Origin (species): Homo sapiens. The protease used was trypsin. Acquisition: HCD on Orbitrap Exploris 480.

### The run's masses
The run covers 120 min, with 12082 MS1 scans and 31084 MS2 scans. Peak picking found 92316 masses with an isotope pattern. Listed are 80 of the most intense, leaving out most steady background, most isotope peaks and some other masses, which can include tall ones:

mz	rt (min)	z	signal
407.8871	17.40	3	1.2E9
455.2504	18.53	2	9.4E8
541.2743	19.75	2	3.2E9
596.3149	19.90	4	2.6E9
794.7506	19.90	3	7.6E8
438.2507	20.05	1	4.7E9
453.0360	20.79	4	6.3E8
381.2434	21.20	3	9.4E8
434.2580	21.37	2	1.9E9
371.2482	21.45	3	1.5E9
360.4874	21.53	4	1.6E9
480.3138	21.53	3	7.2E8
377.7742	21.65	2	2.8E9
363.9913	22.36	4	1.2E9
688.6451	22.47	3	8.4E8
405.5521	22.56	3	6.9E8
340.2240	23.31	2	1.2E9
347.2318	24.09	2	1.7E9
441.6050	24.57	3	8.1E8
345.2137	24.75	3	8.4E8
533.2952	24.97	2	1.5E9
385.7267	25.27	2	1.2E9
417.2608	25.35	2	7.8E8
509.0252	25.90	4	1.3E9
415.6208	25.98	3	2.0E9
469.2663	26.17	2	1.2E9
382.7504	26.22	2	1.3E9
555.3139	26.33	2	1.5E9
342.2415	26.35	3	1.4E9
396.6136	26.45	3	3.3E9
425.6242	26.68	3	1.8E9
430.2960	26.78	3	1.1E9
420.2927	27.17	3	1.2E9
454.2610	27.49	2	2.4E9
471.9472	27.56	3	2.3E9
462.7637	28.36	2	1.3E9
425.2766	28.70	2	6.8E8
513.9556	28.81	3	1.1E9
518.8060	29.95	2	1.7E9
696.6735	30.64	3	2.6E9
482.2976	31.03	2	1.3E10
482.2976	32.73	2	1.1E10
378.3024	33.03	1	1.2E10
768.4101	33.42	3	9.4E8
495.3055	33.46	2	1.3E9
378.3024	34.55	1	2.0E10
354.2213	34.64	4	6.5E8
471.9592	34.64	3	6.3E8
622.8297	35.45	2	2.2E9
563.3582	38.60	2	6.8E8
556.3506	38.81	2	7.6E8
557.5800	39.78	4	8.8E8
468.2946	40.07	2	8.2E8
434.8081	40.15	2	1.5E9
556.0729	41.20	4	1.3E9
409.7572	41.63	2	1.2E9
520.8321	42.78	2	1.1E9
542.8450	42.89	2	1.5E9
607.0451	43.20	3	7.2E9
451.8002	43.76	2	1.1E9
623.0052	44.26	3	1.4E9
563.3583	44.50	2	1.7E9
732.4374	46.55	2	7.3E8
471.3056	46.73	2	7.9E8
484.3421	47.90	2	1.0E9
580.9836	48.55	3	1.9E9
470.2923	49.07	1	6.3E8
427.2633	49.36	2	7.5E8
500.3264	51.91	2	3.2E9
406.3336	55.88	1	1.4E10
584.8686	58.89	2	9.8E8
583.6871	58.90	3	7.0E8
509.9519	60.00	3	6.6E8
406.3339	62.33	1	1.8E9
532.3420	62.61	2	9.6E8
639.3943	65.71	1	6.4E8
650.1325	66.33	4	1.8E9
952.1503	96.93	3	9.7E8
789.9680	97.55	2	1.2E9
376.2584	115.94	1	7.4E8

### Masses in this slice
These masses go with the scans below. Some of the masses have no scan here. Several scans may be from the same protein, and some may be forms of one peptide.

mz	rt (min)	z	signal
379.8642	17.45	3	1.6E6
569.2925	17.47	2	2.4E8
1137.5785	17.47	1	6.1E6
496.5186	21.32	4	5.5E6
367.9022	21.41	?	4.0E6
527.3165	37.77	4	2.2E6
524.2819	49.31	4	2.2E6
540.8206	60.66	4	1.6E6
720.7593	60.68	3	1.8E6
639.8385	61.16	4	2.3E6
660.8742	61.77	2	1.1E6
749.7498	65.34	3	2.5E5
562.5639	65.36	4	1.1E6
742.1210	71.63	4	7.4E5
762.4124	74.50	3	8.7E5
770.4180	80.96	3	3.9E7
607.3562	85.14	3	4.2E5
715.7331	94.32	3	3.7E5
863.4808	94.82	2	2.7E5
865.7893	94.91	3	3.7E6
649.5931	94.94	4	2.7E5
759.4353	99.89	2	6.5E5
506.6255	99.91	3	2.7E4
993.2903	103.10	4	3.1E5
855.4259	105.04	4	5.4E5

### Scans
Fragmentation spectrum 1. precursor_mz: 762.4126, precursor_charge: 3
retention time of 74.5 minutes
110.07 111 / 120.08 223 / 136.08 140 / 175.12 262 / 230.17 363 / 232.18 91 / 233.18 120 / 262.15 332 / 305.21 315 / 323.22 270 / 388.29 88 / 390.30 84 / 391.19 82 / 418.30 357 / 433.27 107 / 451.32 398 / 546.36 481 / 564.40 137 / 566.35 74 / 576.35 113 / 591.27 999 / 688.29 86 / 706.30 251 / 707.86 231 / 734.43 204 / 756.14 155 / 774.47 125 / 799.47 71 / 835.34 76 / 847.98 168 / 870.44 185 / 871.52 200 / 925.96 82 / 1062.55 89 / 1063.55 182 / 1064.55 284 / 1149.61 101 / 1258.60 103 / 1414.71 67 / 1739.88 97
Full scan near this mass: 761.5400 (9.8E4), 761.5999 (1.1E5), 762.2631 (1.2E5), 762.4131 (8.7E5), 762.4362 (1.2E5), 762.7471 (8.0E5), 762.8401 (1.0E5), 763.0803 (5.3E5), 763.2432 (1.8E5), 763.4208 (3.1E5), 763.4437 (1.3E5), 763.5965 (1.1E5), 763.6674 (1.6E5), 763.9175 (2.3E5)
Assignment: (+304.21)-LQPLDFK(+304.21)EN(+0.98)AEQ(+0.98)SR
ID confidence: 0.99
Other contenders: n/a
Peak labels: immonium F (120.08); y1 (175.12); y2 (262.15); tag ion (305.21); a1 (390.30); y3 (391.19); b1 (418.30); b2 (546.36); y5 (591.27); y6-H2O (688.29); y6 (706.30); y9^2 (707.86); y7 (835.34); b9^2 (847.98); y12^2 (870.44); b5 (871.52); y13-NH3^2 (925.96); y9 (1414.71); y12 (1739.88)

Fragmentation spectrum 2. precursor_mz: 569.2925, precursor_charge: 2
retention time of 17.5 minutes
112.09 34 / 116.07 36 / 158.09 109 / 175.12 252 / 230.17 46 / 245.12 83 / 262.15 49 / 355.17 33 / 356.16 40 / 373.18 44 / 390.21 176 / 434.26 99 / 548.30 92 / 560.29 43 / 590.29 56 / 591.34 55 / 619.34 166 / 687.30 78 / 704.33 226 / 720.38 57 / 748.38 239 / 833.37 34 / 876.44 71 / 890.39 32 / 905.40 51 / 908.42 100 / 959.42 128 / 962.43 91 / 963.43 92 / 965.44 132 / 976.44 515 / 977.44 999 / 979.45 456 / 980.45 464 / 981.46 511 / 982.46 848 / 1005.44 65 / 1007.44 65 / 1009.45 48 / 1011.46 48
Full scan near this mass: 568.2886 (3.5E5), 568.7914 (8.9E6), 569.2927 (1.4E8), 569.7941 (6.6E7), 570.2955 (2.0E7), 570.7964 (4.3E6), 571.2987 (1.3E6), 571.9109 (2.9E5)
Assignment: (+304.21)-ENAEQSR
ID confidence: 0.99
Other contenders: n/a
Peak labels: immonium R-NH3 (112.09); y1-NH3 (158.09); y1 (175.12); y2-NH3 (245.12); y2 (262.15); y3-NH3 (373.18); y3 (390.21); b1 (434.26); b2 (548.30); prec-H2O^2 (560.29); y5 (590.29); a3 (591.34); b3 (619.34); y6-NH3 (687.30); y6 (704.33); a4 (720.38); b4 (748.38); b5 (876.44)

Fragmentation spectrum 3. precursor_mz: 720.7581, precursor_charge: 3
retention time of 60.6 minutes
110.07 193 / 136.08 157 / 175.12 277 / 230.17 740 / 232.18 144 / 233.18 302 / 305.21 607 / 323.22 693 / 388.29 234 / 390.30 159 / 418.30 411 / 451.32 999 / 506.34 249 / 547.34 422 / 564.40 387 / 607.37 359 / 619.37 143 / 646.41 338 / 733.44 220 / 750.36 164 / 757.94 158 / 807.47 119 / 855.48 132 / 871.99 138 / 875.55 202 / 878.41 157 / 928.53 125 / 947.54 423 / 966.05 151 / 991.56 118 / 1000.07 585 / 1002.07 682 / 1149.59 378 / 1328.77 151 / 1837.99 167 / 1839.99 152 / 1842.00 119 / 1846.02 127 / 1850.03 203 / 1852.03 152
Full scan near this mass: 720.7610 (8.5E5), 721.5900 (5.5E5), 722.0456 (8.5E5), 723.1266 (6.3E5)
Assignment: (+304.21)-LEVSVDSDQK(+304.21)K(+304.21)
ID confidence: 0.99
Other contenders: n/a
Peak labels: tag ion (305.21); a1 (390.30); b1 (418.30); y1 (451.32); y3^2 (506.34); b2 (547.34); y5^2 (607.37); b3 (646.41); b4 (733.44); y8^2 (757.94); y9^2 (807.47); b10^2 (855.48); y10^2 (871.99); b6 (947.54); b8 (1149.59); y6 (1328.77)

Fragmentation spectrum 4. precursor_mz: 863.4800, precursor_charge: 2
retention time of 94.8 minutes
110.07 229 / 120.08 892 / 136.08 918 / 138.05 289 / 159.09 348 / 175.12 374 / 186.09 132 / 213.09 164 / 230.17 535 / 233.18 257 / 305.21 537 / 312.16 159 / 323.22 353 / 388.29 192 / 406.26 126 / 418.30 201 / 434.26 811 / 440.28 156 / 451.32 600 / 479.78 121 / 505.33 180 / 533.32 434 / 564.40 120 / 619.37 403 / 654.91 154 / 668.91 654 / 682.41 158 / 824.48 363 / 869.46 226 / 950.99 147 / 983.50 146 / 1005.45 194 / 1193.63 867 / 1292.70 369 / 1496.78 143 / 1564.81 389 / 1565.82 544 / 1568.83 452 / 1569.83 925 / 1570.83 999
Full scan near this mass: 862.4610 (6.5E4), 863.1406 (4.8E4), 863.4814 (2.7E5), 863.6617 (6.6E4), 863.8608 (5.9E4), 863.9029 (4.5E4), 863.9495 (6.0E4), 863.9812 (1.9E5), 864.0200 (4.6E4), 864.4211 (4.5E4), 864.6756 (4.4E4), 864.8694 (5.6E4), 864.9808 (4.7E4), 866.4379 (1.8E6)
Assignment: (+304.21)-EVPLNTIIFM(+31.99)GR
ID confidence: 0.40
Other contenders: other - 0.60
Peak labels: immonium F (120.08); y1 (175.12); tag ion (305.21); a1 (406.26); b1 (434.26); a2 (505.33); b2 (533.32); y7 (869.46); y8 (983.50); y10 (1193.63); y11 (1292.70)

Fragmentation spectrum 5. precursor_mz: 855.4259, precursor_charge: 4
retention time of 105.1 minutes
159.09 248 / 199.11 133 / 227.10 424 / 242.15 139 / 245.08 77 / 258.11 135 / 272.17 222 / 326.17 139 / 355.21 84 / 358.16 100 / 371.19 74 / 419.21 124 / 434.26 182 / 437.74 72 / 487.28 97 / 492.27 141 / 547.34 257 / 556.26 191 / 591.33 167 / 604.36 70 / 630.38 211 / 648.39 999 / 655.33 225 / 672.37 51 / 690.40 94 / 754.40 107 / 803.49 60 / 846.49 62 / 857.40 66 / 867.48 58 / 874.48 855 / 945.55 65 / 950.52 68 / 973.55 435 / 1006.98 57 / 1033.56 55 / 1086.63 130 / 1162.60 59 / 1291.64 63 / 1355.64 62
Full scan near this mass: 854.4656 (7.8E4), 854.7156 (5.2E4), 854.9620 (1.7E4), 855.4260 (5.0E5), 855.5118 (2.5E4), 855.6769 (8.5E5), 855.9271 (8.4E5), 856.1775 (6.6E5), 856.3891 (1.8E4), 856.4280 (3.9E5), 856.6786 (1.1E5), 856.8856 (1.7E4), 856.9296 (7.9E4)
Assignment: (+304.21)-ELTPEVLQEWLDELEEM(+31.99)MLVVHM(+15.99)PR
ID confidence: 0.40
Other contenders: (+304.21)-ELTPEVLQEWLDELEEMM(+31.99)LVVHM(+15.99)PR - 0.35; (+304.21)-ELTPEVLQEW(+31.99)LDELEEMMLVVHM(+15.99)PR - 0.10
Too few site-determining ions to place the modification firmly.
Peak labels for the leading candidate: immonium W (159.09); int(TP) (199.11); int(PE) (227.10); int(LQ) (242.15); int(DE) (245.08); int(QE) (258.11); y2 (272.17); int(PEV) (326.17); y3-CH4SO (355.21); int(LDE) (358.16); int(LQE) (371.19); y3 (419.21); b1 (434.26); y4-CH4SO (492.27); b2 (547.34); y4 (556.26); y5-CH4SO (591.33); b3-H2O (630.38); b3 (648.39); y5 (655.33); y6-CH4SO (690.40); y6 (754.40); y7-CH4SO (803.49); a5 (846.49); y7 (867.48); b5 (874.48); a6 (945.55); b6 (973.55); b7 (1086.63); y11-CH4SO (1355.64)

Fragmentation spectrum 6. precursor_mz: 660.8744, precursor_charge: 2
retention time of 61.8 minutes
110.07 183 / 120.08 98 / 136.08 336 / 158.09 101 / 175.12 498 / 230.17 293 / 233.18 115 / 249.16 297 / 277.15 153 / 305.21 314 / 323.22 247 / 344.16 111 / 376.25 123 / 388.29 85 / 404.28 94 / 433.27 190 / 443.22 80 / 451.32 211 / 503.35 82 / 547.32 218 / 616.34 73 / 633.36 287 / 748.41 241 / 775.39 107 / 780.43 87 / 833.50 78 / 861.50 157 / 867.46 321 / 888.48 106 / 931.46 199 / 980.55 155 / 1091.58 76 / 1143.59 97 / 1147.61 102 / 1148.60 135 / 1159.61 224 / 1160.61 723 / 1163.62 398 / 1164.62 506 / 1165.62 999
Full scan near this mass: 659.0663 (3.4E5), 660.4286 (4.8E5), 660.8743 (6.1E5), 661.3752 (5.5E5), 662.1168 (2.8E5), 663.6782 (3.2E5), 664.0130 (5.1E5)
Assignment: (+304.21)-QLDSIVGER
ID confidence: 0.99
Other contenders: n/a
Peak labels: y1-NH3 (158.09); y1 (175.12); tag ion (305.21); y3-NH3 (344.16); b1 (433.27); y4-NH3 (443.22); b4 (748.41); y7 (775.39); a5 (833.50); b5 (861.50); y8 (888.48)

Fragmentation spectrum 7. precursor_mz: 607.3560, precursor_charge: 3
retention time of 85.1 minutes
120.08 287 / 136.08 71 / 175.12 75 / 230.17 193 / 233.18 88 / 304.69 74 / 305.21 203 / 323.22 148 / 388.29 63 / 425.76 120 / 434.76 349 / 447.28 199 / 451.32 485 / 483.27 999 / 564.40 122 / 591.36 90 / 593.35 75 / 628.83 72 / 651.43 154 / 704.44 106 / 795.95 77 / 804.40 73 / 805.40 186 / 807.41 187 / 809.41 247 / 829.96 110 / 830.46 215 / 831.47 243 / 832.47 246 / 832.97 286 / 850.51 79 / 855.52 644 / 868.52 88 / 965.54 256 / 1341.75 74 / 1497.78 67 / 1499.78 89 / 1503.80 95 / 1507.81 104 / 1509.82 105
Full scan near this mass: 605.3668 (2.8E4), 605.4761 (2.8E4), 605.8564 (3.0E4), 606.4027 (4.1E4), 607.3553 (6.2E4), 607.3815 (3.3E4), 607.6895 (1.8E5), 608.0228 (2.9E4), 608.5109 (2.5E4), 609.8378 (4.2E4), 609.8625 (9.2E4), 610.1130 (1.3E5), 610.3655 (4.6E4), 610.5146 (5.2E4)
Assignment: (+304.21)-FRIEDGFSLK(+304.21)
ID confidence: 0.99
Other contenders: n/a
Peak labels: immonium F (120.08); b2^2 (304.69); tag ion (305.21); b4^2 (425.76); y1 (451.32); b5^2 (483.27); y2 (564.40); b2-NH3 (591.36); b8^2 (628.83); y3 (651.43); b3-NH3 (704.44); b4 (850.51); y5 (855.52); b5 (965.54)

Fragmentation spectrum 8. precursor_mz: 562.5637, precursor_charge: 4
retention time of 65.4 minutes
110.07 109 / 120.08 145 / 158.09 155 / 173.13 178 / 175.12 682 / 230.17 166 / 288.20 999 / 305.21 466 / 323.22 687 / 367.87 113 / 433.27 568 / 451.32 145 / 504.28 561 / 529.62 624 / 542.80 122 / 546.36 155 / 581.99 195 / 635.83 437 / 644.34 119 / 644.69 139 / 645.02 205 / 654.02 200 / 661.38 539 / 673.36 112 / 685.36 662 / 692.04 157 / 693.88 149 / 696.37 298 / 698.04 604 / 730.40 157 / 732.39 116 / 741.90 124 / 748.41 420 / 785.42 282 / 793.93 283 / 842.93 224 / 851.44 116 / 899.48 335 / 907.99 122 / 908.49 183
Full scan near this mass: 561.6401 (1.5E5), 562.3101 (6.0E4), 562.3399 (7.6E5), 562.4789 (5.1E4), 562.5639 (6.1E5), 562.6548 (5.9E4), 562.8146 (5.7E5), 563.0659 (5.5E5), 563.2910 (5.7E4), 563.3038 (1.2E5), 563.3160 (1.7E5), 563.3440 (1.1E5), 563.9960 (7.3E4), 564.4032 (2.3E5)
Compared with scan 6, the neutral mass is about 926.49 Da heavier. The peaks in common include that scan's b1, b4 and y1.
Assignment: (+304.21)-QLDSIVGERGRLDSELR
ID confidence: 0.99
Other contenders: n/a
Peak labels: y1-NH3 (158.09); y1 (175.12); y2 (288.20); tag ion (305.21); y9^3 (367.87); b1 (433.27); y4 (504.28); y14^3 (529.62); y9-NH3^2 (542.80); b2 (546.36); b13^3 (581.99); y11-NH3^2 (635.83); y11^2 (644.34); b15^3 (654.02); b3 (661.38); y12-NH3^2 (685.36); y12^2 (693.88); b4-H2O (730.40); y6 (732.39); y13-NH3^2 (741.90); b4 (748.41); y14-NH3^2 (785.42); y14^2 (793.93); y15-NH3^2 (842.93); y15^2 (851.44); y16-NH3^2 (899.48); y16^2 (907.99); y16^2 iso1 (908.49)

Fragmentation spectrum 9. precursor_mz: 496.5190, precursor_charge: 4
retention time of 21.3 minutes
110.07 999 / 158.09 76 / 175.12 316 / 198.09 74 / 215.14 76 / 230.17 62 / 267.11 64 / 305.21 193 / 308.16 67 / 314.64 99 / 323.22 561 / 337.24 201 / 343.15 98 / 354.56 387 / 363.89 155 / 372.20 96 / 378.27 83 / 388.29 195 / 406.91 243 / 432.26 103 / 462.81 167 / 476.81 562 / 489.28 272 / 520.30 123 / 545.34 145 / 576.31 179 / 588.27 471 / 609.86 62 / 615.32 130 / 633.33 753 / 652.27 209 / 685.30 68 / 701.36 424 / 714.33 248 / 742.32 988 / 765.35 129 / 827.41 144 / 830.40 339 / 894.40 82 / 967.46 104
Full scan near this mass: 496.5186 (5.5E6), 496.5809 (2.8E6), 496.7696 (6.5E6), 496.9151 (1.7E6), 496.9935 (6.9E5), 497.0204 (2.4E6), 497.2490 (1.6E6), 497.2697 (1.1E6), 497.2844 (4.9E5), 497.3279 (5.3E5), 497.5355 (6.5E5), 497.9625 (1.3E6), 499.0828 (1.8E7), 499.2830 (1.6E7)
Assignment: (+304.21)-NTK(+304.21)HEISEM(+15.99)NR
ID confidence: 0.99
Other contenders: n/a
Peak labels: immonium H (110.07); y1-NH3 (158.09); y1 (175.12); tag ion (305.21); b4^3 (363.89); y3-CH4SO (372.20); b5^3 (406.91); b3^2 (476.81); b2 (520.30); b4^2 (545.34); y5-CH4SO (588.27); b5^2 (609.86); y5 (652.27); y6-CH4SO (701.36); y6 (765.35); y7-CH4SO (830.40); y7 (894.40); y8-CH4SO (967.46)

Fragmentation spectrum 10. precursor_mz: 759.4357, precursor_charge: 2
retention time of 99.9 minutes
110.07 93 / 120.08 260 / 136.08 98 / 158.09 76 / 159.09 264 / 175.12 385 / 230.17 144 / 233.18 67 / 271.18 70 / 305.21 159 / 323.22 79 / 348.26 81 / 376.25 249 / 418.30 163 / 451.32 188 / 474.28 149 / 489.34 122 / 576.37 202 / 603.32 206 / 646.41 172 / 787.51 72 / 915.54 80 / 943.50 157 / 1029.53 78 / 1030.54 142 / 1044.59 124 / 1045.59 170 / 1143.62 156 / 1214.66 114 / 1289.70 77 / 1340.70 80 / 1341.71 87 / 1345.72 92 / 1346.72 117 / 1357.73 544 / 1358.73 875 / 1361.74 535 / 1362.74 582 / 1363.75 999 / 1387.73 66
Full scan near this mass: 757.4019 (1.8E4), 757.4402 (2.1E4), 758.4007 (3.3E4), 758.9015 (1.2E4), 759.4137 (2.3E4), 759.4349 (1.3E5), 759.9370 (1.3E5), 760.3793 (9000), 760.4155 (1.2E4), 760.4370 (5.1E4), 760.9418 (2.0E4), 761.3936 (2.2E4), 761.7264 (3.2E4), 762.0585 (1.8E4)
Assignment: (+304.21)-ALSPLEEWLR
ID confidence: 0.99
Other contenders: n/a
Peak labels: y1-NH3 (158.09); immonium W (159.09); y1 (175.12); y2-NH3 (271.18); tag ion (305.21); a1 (348.26); b1 (376.25); y3 (474.28); b2 (489.34); b3 (576.37); y4 (603.32); b6 (915.54); y8 (1029.53); b7 (1044.59)

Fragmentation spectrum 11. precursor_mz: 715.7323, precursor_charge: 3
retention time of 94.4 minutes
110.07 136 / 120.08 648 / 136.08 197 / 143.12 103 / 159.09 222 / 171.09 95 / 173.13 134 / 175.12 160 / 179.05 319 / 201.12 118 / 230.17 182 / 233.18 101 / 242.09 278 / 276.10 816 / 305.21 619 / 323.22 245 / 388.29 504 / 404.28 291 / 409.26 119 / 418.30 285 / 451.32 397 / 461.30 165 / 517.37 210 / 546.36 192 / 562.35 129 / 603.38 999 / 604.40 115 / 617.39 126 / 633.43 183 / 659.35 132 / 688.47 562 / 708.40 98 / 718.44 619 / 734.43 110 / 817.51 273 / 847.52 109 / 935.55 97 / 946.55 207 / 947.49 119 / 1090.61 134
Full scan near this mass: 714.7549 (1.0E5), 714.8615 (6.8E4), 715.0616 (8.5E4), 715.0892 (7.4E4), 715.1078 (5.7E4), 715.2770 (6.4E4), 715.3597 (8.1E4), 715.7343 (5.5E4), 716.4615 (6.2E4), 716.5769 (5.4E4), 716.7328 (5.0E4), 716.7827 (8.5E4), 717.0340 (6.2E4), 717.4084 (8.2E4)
Assignment: (+304.21)-VLSNVESGFSLK(+304.21)PC(+57.02)
ID confidence: 0.99
Other contenders: n/a
Peak labels: immonium F (120.08); y1 (179.05); y2 (276.10); tag ion (305.21); b1 (404.28); b2 (517.37); b3 (604.40); int(SLK(+304.21)) (633.43); y3 (708.40); b4 (718.44); b5 (817.51); b12^2 (935.55); b6 (946.55); b8 (1090.61)

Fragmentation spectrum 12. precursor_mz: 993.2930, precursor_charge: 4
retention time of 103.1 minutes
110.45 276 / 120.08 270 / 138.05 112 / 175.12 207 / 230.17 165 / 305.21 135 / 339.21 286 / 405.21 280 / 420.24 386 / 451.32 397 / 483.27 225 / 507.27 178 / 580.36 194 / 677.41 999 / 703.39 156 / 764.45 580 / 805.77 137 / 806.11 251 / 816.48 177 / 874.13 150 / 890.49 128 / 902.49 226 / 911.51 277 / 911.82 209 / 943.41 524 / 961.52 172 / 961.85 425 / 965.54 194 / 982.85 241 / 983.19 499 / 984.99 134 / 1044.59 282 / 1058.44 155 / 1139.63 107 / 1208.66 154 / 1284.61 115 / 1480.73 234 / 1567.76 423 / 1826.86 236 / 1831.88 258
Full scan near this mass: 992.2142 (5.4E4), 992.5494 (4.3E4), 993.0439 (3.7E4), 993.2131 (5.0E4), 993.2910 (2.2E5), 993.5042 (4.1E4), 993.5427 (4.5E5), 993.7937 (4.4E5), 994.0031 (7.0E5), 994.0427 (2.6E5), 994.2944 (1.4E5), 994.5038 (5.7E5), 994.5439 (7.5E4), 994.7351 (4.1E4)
Compared with scan 7, the neutral mass is about 2150.10 Da heavier. Recurring here: that scan's b5, b5^2 and y1.
Assignment: (+304.21)-FRIEDGFSLK(+304.21)EQLQDM(+15.99)GLVDLFSPEK(+304.21)
ID confidence: 0.90
Other contenders: n/a
Peak labels: immonium F (120.08); tag ion (305.21); y3^2 (339.21); y1 (451.32); b5^2 (483.27); y2 (580.36); y3 (677.41); y4 (764.45); b15^3 (805.77); b15^3 iso1 (806.11); y5 (911.51); b5 (965.54); b20^3 (982.85); b20^3 iso1 (983.19); y7 (1139.63)

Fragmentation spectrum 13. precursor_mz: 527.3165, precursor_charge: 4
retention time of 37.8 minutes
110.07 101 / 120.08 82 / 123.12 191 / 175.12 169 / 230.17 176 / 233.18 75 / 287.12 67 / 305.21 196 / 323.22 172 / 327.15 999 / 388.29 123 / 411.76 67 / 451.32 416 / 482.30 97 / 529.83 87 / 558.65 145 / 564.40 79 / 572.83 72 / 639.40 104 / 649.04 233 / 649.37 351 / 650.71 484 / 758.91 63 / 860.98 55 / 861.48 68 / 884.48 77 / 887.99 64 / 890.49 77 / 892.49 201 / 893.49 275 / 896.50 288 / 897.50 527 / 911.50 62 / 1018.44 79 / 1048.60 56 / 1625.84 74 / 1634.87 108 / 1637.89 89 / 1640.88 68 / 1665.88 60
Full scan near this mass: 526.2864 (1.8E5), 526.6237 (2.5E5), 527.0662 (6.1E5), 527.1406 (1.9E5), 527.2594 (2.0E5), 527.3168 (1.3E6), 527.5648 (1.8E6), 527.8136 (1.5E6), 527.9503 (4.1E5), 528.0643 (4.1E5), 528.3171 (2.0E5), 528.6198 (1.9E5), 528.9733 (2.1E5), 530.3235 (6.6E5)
Assignment: (+304.21)-SK(+304.21)FSPENTRK(+304.21)
ID confidence: 0.90
Other contenders: n/a
Peak labels: immonium F (120.08); tag ion (305.21); y4^2 (411.76); y1 (451.32); b4^2 (529.83); y6 (1048.60)

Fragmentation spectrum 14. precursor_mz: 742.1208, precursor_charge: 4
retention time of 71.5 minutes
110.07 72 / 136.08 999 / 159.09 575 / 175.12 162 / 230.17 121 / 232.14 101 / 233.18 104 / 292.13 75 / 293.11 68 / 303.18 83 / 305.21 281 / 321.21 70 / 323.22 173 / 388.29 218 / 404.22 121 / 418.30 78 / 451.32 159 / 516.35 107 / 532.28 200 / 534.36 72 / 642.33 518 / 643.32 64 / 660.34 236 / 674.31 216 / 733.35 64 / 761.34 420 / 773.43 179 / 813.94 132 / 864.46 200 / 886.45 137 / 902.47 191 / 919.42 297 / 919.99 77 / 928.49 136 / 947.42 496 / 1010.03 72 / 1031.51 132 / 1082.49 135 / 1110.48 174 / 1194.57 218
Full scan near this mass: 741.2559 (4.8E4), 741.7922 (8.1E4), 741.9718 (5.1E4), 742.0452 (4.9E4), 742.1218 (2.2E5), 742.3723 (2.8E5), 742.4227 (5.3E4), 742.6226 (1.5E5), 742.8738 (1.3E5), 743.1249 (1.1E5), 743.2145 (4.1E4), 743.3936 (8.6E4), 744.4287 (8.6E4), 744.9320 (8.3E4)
Assignment: SRTEAESWYQTK(+304.21)YEELQQTAGR
ID confidence: 0.99
Other contenders: n/a
Peak labels: immonium Y (136.08); immonium W (159.09); y1 (175.12); y2 (232.14); int(YQ) (292.13); int(YE) (293.11); y3 (303.18); tag ion (305.21); y4 (404.22); int(TK(+304.21)-H2O) (516.35); y5 (532.28); int(TK(+304.21)) (534.36); y6-H2O (642.33); y6-NH3 (643.32); y6 (660.34); b6 (674.31); a7 (733.35); b7 (761.34); y7 (773.43); y11^2 (813.94); y12^2 (864.46); b12^2 (886.45); y8 (902.47); a8 (919.42); y13-NH3^2 (919.99); y13^2 (928.49); b8 (947.42); y14^2 (1010.03); y9 (1031.51); a9 (1082.49); b9 (1110.48); y10 (1194.57)

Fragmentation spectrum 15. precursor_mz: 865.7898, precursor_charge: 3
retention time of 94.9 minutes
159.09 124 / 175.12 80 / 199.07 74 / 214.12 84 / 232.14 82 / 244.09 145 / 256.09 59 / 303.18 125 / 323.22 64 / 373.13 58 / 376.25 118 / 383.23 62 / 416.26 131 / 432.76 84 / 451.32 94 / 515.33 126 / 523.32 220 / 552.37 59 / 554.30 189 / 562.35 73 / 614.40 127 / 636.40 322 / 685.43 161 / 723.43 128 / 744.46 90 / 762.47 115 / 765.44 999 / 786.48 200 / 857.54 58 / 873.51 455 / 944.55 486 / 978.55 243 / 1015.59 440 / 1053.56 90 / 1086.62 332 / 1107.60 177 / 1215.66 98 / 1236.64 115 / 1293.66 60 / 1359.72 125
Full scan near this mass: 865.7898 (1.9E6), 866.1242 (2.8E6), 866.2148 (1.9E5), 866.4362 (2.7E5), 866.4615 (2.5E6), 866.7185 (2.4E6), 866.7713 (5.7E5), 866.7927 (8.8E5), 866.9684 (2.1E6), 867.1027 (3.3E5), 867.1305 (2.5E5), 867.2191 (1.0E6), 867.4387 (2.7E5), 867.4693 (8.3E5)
Assignment: (+304.21)-AFLEVNEEGSEAAASTAVVIAGR
ID confidence: 0.99
Other contenders: n/a
Peak labels: y1 (175.12); int(VN) (214.12); y2 (232.14); int(NE) (244.09); y3 (303.18); int(NEE) (373.13); b1 (376.25); y4 (416.26); y5 (515.33); b2 (523.32); y6 (614.40); b3 (636.40); y7 (685.43); b4 (765.44); y8 (786.48); y9 (873.51); y10 (944.55); b6 (978.55); y11 (1015.59); y12 (1086.62); b7 (1107.60); y13 (1215.66); b8 (1236.64); b9 (1293.66); y15 (1359.72)

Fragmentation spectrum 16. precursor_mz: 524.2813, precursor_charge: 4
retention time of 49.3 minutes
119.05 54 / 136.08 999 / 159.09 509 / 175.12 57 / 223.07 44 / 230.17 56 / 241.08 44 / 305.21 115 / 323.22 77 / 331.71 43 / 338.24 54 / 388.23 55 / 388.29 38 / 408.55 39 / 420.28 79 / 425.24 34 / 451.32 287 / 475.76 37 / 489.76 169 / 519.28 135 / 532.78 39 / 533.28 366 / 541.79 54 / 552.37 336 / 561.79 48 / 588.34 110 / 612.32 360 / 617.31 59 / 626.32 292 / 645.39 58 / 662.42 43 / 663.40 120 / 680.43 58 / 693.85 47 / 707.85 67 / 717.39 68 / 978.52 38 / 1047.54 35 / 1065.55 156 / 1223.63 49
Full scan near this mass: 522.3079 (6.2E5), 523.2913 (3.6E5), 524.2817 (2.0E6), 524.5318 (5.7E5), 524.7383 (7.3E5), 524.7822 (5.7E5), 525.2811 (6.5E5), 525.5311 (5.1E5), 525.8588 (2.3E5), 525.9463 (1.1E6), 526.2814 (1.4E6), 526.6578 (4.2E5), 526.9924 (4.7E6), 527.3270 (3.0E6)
Assignment: (+304.21)-SRTEAESWYQTK(+304.21)
ID confidence: 0.99
Other contenders: n/a
Peak labels: immonium Y (136.08); immonium W (159.09); tag ion (305.21); y3-H2O^2 (331.71); b5^2 (425.24); y1 (451.32); b6^2 (489.76); b7^2 (533.28); y2 (552.37); b8-H2O^2 (617.31); b8^2 (626.32); y3-H2O (662.42); y3-NH3 (663.40); y3 (680.43); b9^2 (707.85); b6 (978.52); b7-H2O (1047.54); b7 (1065.55)

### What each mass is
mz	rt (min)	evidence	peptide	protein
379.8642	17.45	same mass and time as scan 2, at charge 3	(+304.21)-ENAEQSR	SERPINC1
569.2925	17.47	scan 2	(+304.21)-ENAEQSR	SERPINC1
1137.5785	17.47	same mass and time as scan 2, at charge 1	(+304.21)-ENAEQSR	SERPINC1
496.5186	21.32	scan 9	(+304.21)-NTK(+304.21)HEISEM(+15.99)NR	KRT5 (or a close relative), a contaminant
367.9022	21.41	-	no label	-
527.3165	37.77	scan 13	(+304.21)-SK(+304.21)FSPENTRK(+304.21)	SERPINC1
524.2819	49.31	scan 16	(+304.21)-SRTEAESWYQTK(+304.21)	KRT5 (or a close relative), a contaminant
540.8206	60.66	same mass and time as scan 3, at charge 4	(+304.21)-LEVSVDSDQK(+304.21)K(+304.21)	ITGAV
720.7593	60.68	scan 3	(+304.21)-LEVSVDSDQK(+304.21)K(+304.21)	ITGAV
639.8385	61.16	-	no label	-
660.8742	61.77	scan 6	(+304.21)-QLDSIVGER	KRT5 (or a close relative), a contaminant
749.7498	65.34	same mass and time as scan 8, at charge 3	(+304.21)-QLDSIVGERGRLDSELR	KRT5 (or a close relative), a contaminant
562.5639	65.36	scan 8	(+304.21)-QLDSIVGERGRLDSELR	KRT5 (or a close relative), a contaminant
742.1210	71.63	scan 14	SRTEAESWYQTK(+304.21)YEELQQTAGR	KRT5 (or a close relative), a contaminant
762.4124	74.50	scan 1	(+304.21)-LQPLDFK(+304.21)EN(+0.98)AEQ(+0.98)SR	SERPINC1
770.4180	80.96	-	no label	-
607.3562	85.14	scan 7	(+304.21)-FRIEDGFSLK(+304.21)	SERPINC1
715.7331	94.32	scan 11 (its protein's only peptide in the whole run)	(+304.21)-VLSNVESGFSLK(+304.21)PC(+57.02)	KLKB1 (rests on one peptide)
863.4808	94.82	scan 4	(+304.21)-EVPLNTIIFM(+31.99)GR (only a guess)	SERPINC1, if the peptide is right
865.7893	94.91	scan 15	(+304.21)-AFLEVNEEGSEAAASTAVVIAGR	SERPINC1
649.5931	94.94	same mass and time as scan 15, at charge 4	(+304.21)-AFLEVNEEGSEAAASTAVVIAGR	SERPINC1
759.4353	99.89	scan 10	(+304.21)-ALSPLEEWLR	VARS1
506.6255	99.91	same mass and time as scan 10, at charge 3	(+304.21)-ALSPLEEWLR	VARS1
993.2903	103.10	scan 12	(+304.21)-FRIEDGFSLK(+304.21)EQLQDM(+15.99)GLVDLFSPEK(+304.21)	SERPINC1
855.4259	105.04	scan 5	(+304.21)-ELTPEVLQEWLDELEEM(+31.99)MLVVHM(+15.99)PR (site uncertain)	SERPINC1

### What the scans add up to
- Scans 1, 2, 5, 7, 12, 13 and 15: 7 peptides of Antithrombin-III (SERPINC1, P01008). These scans cover residues 202-215, 259-268, 330-380 and 403-425 of its 464 residues. Scan 4 may belong here too.
- Scans 6, 8, 9, 14 and 16: 5 peptides of Keratin, type II cytoskeletal 5 (KRT5, P13647), a common contaminant. These scans cover residues 229-245, 353-374 and 381-391 of its 590 residues. 2 of the peptides could also come from a close relative.